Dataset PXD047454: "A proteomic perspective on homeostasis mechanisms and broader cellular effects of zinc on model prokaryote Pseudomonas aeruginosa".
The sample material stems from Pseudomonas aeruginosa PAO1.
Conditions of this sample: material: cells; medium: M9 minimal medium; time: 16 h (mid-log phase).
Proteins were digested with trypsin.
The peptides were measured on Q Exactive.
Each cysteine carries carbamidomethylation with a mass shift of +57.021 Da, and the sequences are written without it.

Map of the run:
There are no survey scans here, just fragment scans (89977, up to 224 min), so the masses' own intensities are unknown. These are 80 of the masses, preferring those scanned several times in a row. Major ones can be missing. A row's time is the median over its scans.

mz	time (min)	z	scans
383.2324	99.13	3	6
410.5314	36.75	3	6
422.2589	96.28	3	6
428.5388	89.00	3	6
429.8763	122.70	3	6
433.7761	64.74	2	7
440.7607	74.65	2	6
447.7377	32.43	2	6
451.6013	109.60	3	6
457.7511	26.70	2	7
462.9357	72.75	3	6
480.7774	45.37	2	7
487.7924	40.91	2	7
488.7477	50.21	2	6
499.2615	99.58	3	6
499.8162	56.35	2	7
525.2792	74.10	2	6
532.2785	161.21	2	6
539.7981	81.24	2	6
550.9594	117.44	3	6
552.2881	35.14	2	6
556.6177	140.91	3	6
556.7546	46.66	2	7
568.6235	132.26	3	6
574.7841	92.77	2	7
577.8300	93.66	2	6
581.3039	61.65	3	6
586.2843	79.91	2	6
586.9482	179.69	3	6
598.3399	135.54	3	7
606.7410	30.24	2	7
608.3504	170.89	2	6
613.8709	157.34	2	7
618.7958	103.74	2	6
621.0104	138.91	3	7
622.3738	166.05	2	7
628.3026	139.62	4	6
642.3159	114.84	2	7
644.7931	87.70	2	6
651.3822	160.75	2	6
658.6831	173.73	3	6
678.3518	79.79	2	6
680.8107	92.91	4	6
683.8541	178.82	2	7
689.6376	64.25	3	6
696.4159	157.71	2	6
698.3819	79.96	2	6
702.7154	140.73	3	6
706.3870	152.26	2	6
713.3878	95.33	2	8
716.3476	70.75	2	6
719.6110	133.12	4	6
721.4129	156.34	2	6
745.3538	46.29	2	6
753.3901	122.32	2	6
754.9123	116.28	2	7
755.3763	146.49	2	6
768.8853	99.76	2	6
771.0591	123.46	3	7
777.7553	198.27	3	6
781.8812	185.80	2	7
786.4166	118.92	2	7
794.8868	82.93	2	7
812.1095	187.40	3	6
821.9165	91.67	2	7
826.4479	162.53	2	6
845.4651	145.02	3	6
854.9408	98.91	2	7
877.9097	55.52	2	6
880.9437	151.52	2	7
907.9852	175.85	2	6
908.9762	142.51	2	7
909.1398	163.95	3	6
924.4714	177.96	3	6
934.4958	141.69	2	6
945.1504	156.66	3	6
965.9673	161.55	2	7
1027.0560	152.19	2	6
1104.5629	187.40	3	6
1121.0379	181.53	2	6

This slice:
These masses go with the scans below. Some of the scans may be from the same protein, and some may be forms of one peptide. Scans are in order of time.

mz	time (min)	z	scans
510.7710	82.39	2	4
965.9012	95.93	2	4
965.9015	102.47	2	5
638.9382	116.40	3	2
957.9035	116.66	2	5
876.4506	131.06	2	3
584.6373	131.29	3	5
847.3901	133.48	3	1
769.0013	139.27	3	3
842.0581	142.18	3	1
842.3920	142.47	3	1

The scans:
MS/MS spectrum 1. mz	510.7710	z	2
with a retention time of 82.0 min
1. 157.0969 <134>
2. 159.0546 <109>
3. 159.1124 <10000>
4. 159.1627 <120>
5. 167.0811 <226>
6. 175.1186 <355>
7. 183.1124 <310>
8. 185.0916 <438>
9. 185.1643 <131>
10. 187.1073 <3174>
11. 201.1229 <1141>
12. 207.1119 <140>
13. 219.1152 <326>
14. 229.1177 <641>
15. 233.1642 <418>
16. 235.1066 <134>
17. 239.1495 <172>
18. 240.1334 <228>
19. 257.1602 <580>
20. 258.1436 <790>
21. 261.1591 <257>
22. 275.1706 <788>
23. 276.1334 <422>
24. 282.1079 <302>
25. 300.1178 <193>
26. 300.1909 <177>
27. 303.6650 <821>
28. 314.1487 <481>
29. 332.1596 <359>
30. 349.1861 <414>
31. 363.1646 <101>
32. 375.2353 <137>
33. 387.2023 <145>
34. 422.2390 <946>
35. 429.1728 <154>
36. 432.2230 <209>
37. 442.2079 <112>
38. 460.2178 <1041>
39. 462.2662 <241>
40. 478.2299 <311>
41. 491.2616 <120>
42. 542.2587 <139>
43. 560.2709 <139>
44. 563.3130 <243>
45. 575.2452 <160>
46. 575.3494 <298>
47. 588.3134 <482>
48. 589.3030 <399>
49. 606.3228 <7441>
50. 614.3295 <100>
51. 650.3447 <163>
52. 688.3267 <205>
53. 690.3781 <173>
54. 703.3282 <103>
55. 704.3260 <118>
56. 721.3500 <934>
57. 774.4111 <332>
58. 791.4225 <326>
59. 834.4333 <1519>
Best hit: SVLDPSFQK
Reliability: 99%
Lower-ranked matches: none close
Labelled peaks:
159.11: a2
606.32: y5
187.11: b2
834.43: y7
201.12: internal LD-CO
460.22: internal PSFQ
422.24: y3
721.35: y6
303.67: y5++
258.14: y2-NH3
275.17: y2
229.12: internal LD
257.16: y2-H2O
588.31: y5-H2O
314.15: internal PSF-H2O
185.09: internal PS
276.13: internal FQ
332.16: internal PSF
282.11: internal DPS-H2O
167.08: internal PS-H2O
300.12: internal DPS
300.19: b3
207.11: internal SF-CO
157.10: internal PS-CO
235.11: internal SF
491.26: y4-H2O
704.33: y6-NH3
363.16: internal SFQ
Another precursor seems to contribute: IFILHADHEQNASTSTVR, 4+, precursor 510.51. Ions: y1 175.12, b2 261.16, y3 375.24, y4 462.27, y5 563.31, y6 650.34

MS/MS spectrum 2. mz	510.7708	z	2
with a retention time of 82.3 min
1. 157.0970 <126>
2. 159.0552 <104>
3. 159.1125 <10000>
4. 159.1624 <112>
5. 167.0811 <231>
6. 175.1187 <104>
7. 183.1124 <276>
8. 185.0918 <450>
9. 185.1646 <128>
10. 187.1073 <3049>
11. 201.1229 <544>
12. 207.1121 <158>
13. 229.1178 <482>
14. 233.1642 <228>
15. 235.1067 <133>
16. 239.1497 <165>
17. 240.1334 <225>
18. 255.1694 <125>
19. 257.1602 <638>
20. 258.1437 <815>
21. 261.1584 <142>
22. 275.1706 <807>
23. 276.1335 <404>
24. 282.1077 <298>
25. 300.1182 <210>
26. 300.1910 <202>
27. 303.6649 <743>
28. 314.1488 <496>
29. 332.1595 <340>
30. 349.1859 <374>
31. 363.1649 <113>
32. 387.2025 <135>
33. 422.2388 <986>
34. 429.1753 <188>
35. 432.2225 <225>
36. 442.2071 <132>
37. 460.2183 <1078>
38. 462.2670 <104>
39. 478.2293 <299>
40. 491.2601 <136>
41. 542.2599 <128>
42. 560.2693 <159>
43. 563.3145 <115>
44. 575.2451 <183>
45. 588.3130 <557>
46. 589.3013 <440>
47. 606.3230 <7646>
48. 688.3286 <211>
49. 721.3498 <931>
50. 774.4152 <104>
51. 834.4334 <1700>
Same precursor as scan 1 and at about the same time. Recurring here: scan 1's b2, b3, y2, y3, y5, y5++, y6 and y7.
Best hit: SVLDPSFQK
Reliability: 99%
Lower-ranked matches: none close
Labelled peaks:
159.11: a2
606.32: y5
187.11: b2
834.43: y7
460.22: internal PSFQ
422.24: y3
721.35: y6
258.14: y2-NH3
275.17: y2
303.66: y5++
257.16: y2-H2O
588.31: y5-H2O
201.12: internal LD-CO
314.15: internal PSF-H2O
229.12: internal LD
185.09: internal PS
589.30: y5-NH3
276.13: internal FQ
332.16: internal PSF
282.11: internal DPS-H2O
167.08: internal PS-H2O
300.12: internal DPS
300.19: b3
207.11: internal SF-CO
491.26: y4-H2O
235.11: internal SF
157.10: internal PS-CO
363.16: internal SFQ

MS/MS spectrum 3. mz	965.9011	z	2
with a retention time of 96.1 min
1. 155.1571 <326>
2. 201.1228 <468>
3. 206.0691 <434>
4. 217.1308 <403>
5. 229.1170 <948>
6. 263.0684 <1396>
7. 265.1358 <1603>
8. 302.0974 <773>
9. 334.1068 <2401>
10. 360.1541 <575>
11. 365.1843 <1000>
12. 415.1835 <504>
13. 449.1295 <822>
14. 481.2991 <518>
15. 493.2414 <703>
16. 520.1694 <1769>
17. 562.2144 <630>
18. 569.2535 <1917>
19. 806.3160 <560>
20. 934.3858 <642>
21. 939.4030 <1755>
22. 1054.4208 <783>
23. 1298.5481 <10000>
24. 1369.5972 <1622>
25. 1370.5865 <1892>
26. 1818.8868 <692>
Best hit: LDADM[Oxidation]APFDSCAQQSMK
Reliability: 99%
Lower-ranked matches: none close
Labelled peaks:
1298.55: y11
334.11: internal ADM[Oxidation]
569.25: b6-CH4SO
939.40: y8
1369.60: y12
263.07: internal DM[Oxidation]
365.18: y3
229.12: b2
449.13: internal DADM[Oxidation]
1054.42: y9
302.10: internal DAD
493.24: y4
562.21: b5
360.15: internal PFD
415.18: b4
201.12: a2

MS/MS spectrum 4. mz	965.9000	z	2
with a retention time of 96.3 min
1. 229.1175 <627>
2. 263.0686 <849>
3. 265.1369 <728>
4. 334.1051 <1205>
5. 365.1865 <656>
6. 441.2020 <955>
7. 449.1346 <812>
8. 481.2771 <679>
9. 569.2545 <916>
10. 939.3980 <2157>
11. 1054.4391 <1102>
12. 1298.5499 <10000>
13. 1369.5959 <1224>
The same precursor as scan 3 and at about the same time. The peaks in common include scan 3's b2, y3, y8, y9, y11 and y12.
Best hit: LDADM[Oxidation]APFDSCAQQSMK
Reliability: 90%
Lower-ranked matches: none close
Labelled peaks:
1298.55: y11
939.40: y8
1369.60: y12
334.11: internal ADM[Oxidation]
1054.44: y9
569.25: b6-CH4SO
263.07: internal DM[Oxidation]
449.13: internal DADM[Oxidation]
365.19: y3
229.12: b2

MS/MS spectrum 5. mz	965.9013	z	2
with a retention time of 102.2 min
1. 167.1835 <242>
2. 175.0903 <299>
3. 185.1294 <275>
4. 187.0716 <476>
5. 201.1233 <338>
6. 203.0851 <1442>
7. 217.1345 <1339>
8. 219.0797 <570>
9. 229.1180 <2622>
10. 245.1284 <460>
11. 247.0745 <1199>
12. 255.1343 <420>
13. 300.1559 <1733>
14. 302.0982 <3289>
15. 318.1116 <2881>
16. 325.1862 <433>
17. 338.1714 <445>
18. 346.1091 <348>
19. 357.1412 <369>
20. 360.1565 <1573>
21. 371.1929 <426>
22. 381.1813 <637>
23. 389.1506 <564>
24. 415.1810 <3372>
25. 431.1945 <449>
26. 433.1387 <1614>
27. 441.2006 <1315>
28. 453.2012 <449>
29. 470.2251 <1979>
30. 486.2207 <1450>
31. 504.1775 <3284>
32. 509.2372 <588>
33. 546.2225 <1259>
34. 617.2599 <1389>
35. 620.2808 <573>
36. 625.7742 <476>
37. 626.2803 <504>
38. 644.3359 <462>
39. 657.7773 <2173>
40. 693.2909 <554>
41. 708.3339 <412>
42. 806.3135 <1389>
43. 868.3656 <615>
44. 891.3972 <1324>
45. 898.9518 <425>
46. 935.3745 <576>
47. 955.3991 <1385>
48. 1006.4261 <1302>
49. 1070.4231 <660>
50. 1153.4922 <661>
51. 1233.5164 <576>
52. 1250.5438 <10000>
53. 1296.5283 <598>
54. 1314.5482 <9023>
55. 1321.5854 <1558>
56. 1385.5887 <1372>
Best hit: LDADMAPFDSCAQQSM[Oxidation]K
Reliability: 99%
Lower-ranked matches: none close
Labelled peaks:
1250.54: y11-CH4SO
1314.55: y11
415.18: b4
302.10: internal DAD
318.11: internal ADM
229.12: b2
657.78: y11++
300.16: b3
433.14: internal DADM
360.16: internal PFD
1321.59: y12-CH4SO
617.26: b6
955.40: y8
1385.59: y12
891.40: y8-CH4SO
1006.43: y9-CH4SO
546.22: b5
1153.49: y10-CH4SO
1070.42: y9
381.18: y3
868.37: y7
1296.53: y11-H2O
509.24: y4
389.15: internal ADMA
693.29: y12++
626.28: y11-CH4SO++ 13C
625.77: y11-CH4SO++
644.34: y6-CH4SO
431.19: internal APFD
708.33: y6
201.12: a2

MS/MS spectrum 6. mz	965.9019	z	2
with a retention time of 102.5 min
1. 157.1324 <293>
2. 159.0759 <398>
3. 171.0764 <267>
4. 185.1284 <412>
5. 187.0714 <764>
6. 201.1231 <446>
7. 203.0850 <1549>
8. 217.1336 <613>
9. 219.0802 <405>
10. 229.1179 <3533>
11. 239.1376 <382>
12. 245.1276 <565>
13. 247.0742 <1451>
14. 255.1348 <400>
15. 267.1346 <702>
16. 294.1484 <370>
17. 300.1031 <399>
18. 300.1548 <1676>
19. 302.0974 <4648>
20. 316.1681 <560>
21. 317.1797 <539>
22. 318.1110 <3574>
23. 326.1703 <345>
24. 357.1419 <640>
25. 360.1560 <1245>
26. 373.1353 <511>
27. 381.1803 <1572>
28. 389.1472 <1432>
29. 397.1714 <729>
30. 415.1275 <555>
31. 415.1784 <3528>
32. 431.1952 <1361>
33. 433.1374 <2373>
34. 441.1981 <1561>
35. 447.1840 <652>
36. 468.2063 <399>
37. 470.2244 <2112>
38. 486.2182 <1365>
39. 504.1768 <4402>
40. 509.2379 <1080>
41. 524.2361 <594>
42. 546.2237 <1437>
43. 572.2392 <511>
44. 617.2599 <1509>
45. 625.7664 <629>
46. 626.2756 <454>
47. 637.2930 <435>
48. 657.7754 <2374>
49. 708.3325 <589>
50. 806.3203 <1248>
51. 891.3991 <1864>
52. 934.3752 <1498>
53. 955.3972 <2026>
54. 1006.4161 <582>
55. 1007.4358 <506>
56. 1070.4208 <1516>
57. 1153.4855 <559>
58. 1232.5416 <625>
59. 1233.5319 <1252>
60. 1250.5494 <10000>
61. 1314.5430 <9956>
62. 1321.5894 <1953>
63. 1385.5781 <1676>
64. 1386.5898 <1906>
Same precursor as scan 5 and at about the same time. The peaks in common include that scan's y3, y4, y6, y8, y9, y11, y11++ and y12.
Best hit: LDADMAPFDSCAQQSM[Oxidation]K
Reliability: 99%
Lower-ranked matches: none close
Labelled peaks:
1250.55: y11-CH4SO
1314.54: y11
302.10: internal DAD
318.11: internal ADM
229.12: b2
415.18: b4
657.78: y11++
433.14: internal DADM
955.40: y8
1321.59: y12-CH4SO
1386.59: y12 13C
891.40: y8-CH4SO
300.15: b3
1385.58: y12
381.18: y3
1070.42: y9
617.26: b6
546.22: b5
389.15: internal ADMA
431.20: internal APFD
360.16: internal PFD
509.24: y4
397.17: b4-H2O
447.18: internal PFDS
708.33: y6
1153.49: y10-CH4SO
317.18: y3-CH4SO
201.12: a2
637.29: y5
294.15: y2

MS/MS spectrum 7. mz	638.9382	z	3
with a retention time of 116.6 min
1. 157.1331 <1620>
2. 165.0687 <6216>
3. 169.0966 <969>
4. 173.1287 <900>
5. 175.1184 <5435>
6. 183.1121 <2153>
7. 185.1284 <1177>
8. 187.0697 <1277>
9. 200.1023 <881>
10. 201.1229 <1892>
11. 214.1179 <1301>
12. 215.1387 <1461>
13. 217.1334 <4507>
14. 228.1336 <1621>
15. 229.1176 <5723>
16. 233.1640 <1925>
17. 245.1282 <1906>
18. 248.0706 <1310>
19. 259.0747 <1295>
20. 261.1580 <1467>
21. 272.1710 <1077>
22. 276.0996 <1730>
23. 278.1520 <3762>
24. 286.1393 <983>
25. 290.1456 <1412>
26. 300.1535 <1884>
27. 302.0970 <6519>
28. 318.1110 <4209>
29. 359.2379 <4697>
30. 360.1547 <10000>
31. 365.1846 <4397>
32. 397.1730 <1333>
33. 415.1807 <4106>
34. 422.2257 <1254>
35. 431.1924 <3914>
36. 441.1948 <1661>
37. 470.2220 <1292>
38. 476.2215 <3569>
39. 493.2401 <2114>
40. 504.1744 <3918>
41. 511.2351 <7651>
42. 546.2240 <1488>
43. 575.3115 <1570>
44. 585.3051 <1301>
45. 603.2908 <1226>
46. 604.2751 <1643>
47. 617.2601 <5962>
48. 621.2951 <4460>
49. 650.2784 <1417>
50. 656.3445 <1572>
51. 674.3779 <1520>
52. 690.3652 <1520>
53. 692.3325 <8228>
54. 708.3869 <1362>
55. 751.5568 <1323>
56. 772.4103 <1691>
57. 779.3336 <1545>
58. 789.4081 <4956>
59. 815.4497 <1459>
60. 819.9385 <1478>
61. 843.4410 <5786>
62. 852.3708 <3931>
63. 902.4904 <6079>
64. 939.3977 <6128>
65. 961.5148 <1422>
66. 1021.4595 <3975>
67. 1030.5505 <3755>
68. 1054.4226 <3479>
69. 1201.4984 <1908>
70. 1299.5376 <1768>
Compared with scan 4, the neutral mass is about 15.99 Da lighter. Shared peaks include that scan's b2, y3, y8 and y9.
Best hit: LDADMAPFDSCAQQSMK
Reliability: 99%
Lower-ranked matches: none close
Labelled peaks:
360.15: internal PFD
692.33: y6
302.10: internal DAD
939.40: y8
617.26: b6
229.12: b2
621.30: y5
365.18: y3
318.11: internal ADM
415.18: b4
852.37: y7
431.19: internal APFD
278.15: y2
476.22: y4-NH3
1054.42: y9
493.24: y4
1201.50: y10
201.12: a2
300.15: b3
604.28: y5-NH3
546.22: b5
397.17: b4-H2O
603.29: y5-H2O

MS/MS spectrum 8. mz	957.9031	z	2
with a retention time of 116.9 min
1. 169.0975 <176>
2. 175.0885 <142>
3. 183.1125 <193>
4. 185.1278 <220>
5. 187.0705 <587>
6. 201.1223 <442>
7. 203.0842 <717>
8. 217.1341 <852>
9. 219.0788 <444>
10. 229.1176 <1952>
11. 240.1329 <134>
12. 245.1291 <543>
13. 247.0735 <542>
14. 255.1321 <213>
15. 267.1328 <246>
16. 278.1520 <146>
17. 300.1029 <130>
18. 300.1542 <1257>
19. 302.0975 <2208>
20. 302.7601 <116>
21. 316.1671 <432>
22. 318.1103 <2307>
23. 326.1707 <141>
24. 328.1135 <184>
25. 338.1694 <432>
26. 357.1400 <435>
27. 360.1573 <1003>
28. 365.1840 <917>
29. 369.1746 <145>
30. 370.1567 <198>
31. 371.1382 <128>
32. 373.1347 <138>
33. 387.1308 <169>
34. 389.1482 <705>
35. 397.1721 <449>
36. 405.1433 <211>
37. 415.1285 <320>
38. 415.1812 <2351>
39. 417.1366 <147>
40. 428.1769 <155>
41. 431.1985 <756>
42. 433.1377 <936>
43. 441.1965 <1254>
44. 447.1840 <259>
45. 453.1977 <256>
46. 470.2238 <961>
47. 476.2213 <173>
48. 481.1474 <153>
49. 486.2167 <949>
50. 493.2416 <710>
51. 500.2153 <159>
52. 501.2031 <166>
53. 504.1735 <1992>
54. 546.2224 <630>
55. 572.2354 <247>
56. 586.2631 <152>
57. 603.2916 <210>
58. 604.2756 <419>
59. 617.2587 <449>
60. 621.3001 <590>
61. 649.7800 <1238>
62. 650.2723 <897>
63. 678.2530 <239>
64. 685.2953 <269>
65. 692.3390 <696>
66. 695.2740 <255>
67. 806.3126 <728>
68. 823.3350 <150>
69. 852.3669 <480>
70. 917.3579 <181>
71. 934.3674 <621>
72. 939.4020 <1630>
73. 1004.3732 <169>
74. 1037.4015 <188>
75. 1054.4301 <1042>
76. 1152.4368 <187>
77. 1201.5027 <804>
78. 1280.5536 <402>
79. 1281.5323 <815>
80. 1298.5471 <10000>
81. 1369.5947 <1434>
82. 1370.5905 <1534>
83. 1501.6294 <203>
Same neutral mass as scan 7, at another charge and at about the same time. Shared peaks include scan 7's y3, y4, y5, y6, y7, y8, y9 and y10.
Best hit: LDADMAPFDSCAQQSMK
Reliability: 99%
Lower-ranked matches: none close
Labelled peaks:
1298.55: y11
415.18: b4
318.11: internal ADM
302.10: internal DAD
229.12: b2
939.40: y8
1370.59: y12 13C
1369.59: y12
300.15: b3
649.78: y11++
1054.43: y9
360.16: internal PFD
433.14: internal DADM
365.18: y3
217.13: internal PF-CO
1281.53: y11-NH3
1201.50: y10
203.08: internal MA
493.24: y4
389.15: internal ADMA
692.34: y6
546.22: b5
621.30: y5
187.07: internal DA
245.13: internal PF
247.07: internal DM
852.37: y7
397.17: b4-H2O
617.26: b6
219.08: internal SM
201.12: a2
316.17: internal APF
604.28: y5-NH3
685.30: y12++
447.18: internal PFDS
678.25: internal PFDSCA
603.29: y5-H2O
1037.40: y9-NH3
169.10: internal AP
476.22: y4-NH3
278.15: y2
175.09: internal MA-CO

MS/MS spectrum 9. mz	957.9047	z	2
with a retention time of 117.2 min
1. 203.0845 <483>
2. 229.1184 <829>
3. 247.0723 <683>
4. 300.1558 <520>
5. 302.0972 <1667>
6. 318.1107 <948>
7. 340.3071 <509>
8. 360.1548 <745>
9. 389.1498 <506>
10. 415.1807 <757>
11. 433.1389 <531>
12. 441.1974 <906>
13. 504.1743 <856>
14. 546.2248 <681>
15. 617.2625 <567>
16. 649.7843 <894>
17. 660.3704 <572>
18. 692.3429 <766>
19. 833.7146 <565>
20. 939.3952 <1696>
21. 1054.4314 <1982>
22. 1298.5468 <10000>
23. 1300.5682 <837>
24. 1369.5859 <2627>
The same neutral mass as scan 7, at another charge. Recurring here: scan 7's b2, b3, b4, b5, b6, y6, y8 and y9.
Best hit: LDADMAPFDSCAQQSMK
Reliability: 99%
Lower-ranked matches: none close
Labelled peaks:
1298.55: y11
1369.59: y12
1054.43: y9
939.40: y8
302.10: internal DAD
318.11: internal ADM
649.78: y11++
229.12: b2
692.34: y6
415.18: b4
360.15: internal PFD
546.22: b5
617.26: b6
433.14: internal DADM
300.16: b3
389.15: internal ADMA
203.08: internal MA

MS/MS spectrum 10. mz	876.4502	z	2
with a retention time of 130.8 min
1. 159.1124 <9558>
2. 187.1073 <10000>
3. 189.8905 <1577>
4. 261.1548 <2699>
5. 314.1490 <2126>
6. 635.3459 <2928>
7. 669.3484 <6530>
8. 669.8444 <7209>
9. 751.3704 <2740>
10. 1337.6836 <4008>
Compared with scan 1, the neutral mass is about 731.36 Da heavier. Shared peaks include that scan's b2. Shifted by that mass, divided by the ion's charge: that scan's y5 to 1337.68 (y11 here), y5++ to 669.35 (y11++ here).
Best hit: SVLDPSFQKDFNLNK
Reliability: 90%
Lower-ranked matches: none close
Labelled peaks:
187.11: b2
159.11: a2
669.84: y11++ 13C
669.35: y11++
1337.68: y11
635.35: y5
261.15: y2

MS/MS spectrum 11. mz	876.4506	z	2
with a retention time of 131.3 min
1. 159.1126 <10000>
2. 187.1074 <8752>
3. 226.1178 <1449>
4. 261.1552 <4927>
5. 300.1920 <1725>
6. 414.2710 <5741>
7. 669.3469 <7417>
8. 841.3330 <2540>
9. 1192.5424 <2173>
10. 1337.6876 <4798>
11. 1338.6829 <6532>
The same precursor as scan 10. Recurring here: that scan's b2, y2, y11 and y11++.
Best hit: SVLDPSFQKDFNLNK
Reliability: 90%
Lower-ranked matches: none close
Labelled peaks:
159.11: a2
187.11: b2
669.35: y11++
1338.68: y11 13C
261.16: y2
1337.69: y11
300.19: b3

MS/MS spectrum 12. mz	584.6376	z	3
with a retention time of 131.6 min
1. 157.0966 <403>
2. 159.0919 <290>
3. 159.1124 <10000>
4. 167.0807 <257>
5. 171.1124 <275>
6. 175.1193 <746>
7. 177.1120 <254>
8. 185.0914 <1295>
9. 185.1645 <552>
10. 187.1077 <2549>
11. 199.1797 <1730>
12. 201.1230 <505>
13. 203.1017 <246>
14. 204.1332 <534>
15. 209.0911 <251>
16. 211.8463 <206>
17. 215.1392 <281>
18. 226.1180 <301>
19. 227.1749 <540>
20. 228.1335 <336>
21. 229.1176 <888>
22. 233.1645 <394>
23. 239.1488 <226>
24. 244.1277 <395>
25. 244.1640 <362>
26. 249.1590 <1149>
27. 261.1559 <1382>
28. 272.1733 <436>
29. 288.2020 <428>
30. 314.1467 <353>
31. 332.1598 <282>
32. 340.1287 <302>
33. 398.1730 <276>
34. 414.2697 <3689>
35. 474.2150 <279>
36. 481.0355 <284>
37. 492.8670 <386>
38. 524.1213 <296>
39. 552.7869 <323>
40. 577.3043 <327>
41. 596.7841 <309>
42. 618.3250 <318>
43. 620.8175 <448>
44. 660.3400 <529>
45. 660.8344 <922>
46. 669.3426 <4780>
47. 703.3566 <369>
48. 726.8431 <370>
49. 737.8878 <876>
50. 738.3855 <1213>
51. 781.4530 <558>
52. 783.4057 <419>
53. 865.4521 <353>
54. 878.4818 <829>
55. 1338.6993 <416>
Same neutral mass as scan 11, in a different charge state and at about the same time. Recurring here: scan 11's b2, y2 and y11++.
Best hit: SVLDPSFQKDFNLNK
Reliability: 90%
Lower-ranked matches: none close
Labelled peaks:
159.11: a2
669.34: y11++
187.11: b2
261.16: y2
185.09: internal PS
660.83: y11-NH3++
229.12: internal LD
878.48: y7
660.34: y11-H2O++
201.12: internal LD-CO
620.82: y10++
783.41: y13++
157.10: internal PS-CO
244.13: y2-NH3
228.13: internal NL
577.30: y9++
618.33: y5-NH3
332.16: internal PSF
167.08: internal PS-H2O

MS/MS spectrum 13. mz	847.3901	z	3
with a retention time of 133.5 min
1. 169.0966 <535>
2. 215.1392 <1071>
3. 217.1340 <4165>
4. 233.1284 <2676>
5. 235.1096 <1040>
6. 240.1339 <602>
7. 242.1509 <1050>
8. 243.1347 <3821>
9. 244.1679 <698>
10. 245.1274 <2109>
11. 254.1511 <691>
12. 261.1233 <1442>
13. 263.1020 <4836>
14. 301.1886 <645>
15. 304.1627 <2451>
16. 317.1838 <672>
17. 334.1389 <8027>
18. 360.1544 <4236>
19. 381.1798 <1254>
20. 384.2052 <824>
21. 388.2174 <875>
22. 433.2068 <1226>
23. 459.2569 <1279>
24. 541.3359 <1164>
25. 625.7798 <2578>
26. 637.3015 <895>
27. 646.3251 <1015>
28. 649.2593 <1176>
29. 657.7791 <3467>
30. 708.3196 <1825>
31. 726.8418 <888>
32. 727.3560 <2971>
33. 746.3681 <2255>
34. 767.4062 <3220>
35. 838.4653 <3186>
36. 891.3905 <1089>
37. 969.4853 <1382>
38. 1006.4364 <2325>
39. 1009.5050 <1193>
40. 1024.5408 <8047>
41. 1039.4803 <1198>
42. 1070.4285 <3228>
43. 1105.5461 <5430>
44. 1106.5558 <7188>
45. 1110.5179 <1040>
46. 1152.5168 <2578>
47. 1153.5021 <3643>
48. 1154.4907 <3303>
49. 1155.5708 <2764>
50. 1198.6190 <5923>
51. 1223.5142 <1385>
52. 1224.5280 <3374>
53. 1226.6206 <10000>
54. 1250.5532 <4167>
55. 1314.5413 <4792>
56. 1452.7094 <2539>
Against scan 6, this peptide measures about 609.36 Da heavier. Shared peaks include scan 6's y3, y5, y9, y11 and y11++. Moved by the same mass: that scan's b2 to 838.47 (b8 here), b4 to 1024.54 (b10 here), b5 to 1155.57 (b11 here), b6 to 1226.62 (b12 here).
Best hit: GSIPVRLDADMAPFDSCAQQSM[Oxidation]K
Reliability: 90%
Lower-ranked matches: none close
Labelled peaks:
1226.62: b12
1024.54: b10
1198.62: a12
1314.54: y11
360.15: internal PFD
1250.55: y11-CH4SO
657.78: y11++
1070.43: y9
838.47: b8
727.36: b14-NH3++
1155.57: b11
625.78: y11-CH4SO++
1452.71: b14-H2O
381.18: y3
649.26: y11-NH3++
637.30: y5
317.18: y3-CH4SO
240.13: b3-H2O

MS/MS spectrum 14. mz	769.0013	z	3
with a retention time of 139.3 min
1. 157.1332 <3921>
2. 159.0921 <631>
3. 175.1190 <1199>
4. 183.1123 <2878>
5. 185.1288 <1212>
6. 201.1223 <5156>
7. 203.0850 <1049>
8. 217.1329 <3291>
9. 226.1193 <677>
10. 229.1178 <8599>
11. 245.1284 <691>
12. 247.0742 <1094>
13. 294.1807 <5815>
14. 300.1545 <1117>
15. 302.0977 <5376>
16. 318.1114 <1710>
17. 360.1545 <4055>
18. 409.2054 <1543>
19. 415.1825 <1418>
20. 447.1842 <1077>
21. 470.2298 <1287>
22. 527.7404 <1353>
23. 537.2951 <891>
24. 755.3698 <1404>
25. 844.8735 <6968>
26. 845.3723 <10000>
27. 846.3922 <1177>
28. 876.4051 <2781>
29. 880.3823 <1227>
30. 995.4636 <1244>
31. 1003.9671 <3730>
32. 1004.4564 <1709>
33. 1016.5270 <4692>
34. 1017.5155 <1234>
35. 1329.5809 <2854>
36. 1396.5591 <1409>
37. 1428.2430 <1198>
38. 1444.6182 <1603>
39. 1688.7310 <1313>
Against scan 9, the neutral mass is about 390.19 Da heavier. Recurring here: scan 9's b2, b3 and b4. Moved by the same mass, divided by the ion's charge: that scan's y8 to 1329.58 (y11 here), y9 to 1444.62 (y12 here), y11 to 1688.73 (y14 here), y11++ to 844.87 (y14++ here).
Best hit: LDADMAPFDSCAQQSMKDFK
Reliability: 99%
Lower-ranked matches: none close
Labelled peaks:
845.37: y14++ 13C
229.12: b2
844.87: y14++
294.18: y2
302.10: internal DAD
201.12: a2
360.15: internal PFD
1329.58: y11
318.11: internal ADM
1444.62: y12
409.21: y3
415.18: b4
755.37: y6
1688.73: y14
880.38: y15++
300.15: b3
447.18: internal PFDS
537.30: y4

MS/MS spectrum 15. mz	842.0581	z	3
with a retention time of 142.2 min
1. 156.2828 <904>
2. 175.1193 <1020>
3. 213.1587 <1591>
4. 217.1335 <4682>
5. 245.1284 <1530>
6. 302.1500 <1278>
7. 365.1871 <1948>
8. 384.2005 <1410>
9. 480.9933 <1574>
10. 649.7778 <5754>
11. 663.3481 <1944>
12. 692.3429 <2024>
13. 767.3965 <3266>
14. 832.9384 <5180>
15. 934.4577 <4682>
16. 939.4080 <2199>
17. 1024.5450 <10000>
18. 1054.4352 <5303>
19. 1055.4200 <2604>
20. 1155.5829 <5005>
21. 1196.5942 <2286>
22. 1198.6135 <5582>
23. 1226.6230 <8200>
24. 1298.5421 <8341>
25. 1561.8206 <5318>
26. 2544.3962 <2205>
Against scan 13, this peptide measures about 16.00 Da lighter. The peaks in common include that scan's b10, b11 and b12. Shifted by that mass, divided by the ion's charge: scan 13's y3 to 365.19, y9 to 1054.44, y11 to 1298.54, y11++ to 649.78.
Best hit: GSIPVRLDADMAPFDSCAQQSMK
Reliability: 90%
Lower-ranked matches: none close
Labelled peaks:
1024.55: b10
1298.54: y11
1226.62: b12
649.78: y11++
1054.44: y9
1155.58: b11
217.13: internal PF-CO
939.41: y8
692.34: y6
365.19: y3
245.13: internal PF
302.15: y5-H2O++

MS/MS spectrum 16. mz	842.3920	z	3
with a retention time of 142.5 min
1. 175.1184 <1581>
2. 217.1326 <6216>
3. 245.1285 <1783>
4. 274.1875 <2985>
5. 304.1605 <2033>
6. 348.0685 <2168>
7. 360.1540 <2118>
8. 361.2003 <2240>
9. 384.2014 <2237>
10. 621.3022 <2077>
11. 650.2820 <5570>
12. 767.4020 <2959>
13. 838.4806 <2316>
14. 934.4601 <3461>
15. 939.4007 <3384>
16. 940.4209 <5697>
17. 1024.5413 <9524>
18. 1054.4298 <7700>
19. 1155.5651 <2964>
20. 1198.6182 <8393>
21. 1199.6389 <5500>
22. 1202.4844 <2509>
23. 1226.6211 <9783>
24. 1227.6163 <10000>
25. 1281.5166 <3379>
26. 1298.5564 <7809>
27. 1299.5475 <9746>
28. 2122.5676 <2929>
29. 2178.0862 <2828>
Best hit: GSIPVRLDADMAPFDSCAQQSMK isolated at M+1
Reliability: 90%
Lower-ranked matches: none close
Labelled peaks:
1227.62: b12 13C
1226.62: b12
1024.54: b10
1198.62: a12
1298.56: y11
1054.43: y9
939.40: y8
1281.52: y11-NH3
838.48: b8
360.15: internal PFD
621.30: y5

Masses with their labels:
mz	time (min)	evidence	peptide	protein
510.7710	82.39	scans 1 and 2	SVLDPSFQK	Probable sugar-binding periplasmic protein (Q9HZ48)
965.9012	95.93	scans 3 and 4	LDADM[Oxidation]APFDSCAQQSMK	Probable sugar-binding periplasmic protein (Q9HZ48)
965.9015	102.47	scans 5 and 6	LDADMAPFDSCAQQSM[Oxidation]K	Probable sugar-binding periplasmic protein (Q9HZ48)
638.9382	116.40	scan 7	LDADMAPFDSCAQQSMK	Probable sugar-binding periplasmic protein (Q9HZ48)
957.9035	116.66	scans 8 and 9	LDADMAPFDSCAQQSMK	Probable sugar-binding periplasmic protein (Q9HZ48)
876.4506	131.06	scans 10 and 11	SVLDPSFQKDFNLNK	Probable sugar-binding periplasmic protein (Q9HZ48)
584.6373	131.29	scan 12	SVLDPSFQKDFNLNK	Probable sugar-binding periplasmic protein (Q9HZ48)
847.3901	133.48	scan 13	GSIPVRLDADMAPFDSCAQQSM[Oxidation]K	Probable sugar-binding periplasmic protein (Q9HZ48)
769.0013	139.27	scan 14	LDADMAPFDSCAQQSMKDFK	Probable sugar-binding periplasmic protein (Q9HZ48)
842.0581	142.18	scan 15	GSIPVRLDADMAPFDSCAQQSMK	Probable sugar-binding periplasmic protein (Q9HZ48)
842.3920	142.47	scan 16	GSIPVRLDADMAPFDSCAQQSMK isolated at M+1	Probable sugar-binding periplasmic protein (Q9HZ48)

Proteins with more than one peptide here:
- Scans 1, 2, 3, 4, 5, 6, 7, 8, 9, 10, 11, 12, 13, 14, 15 and 16: 5 peptides of Probable sugar-binding periplasmic protein (PA3190, Q9HZ48). These scans cover residues 323-363 of its 420 residues.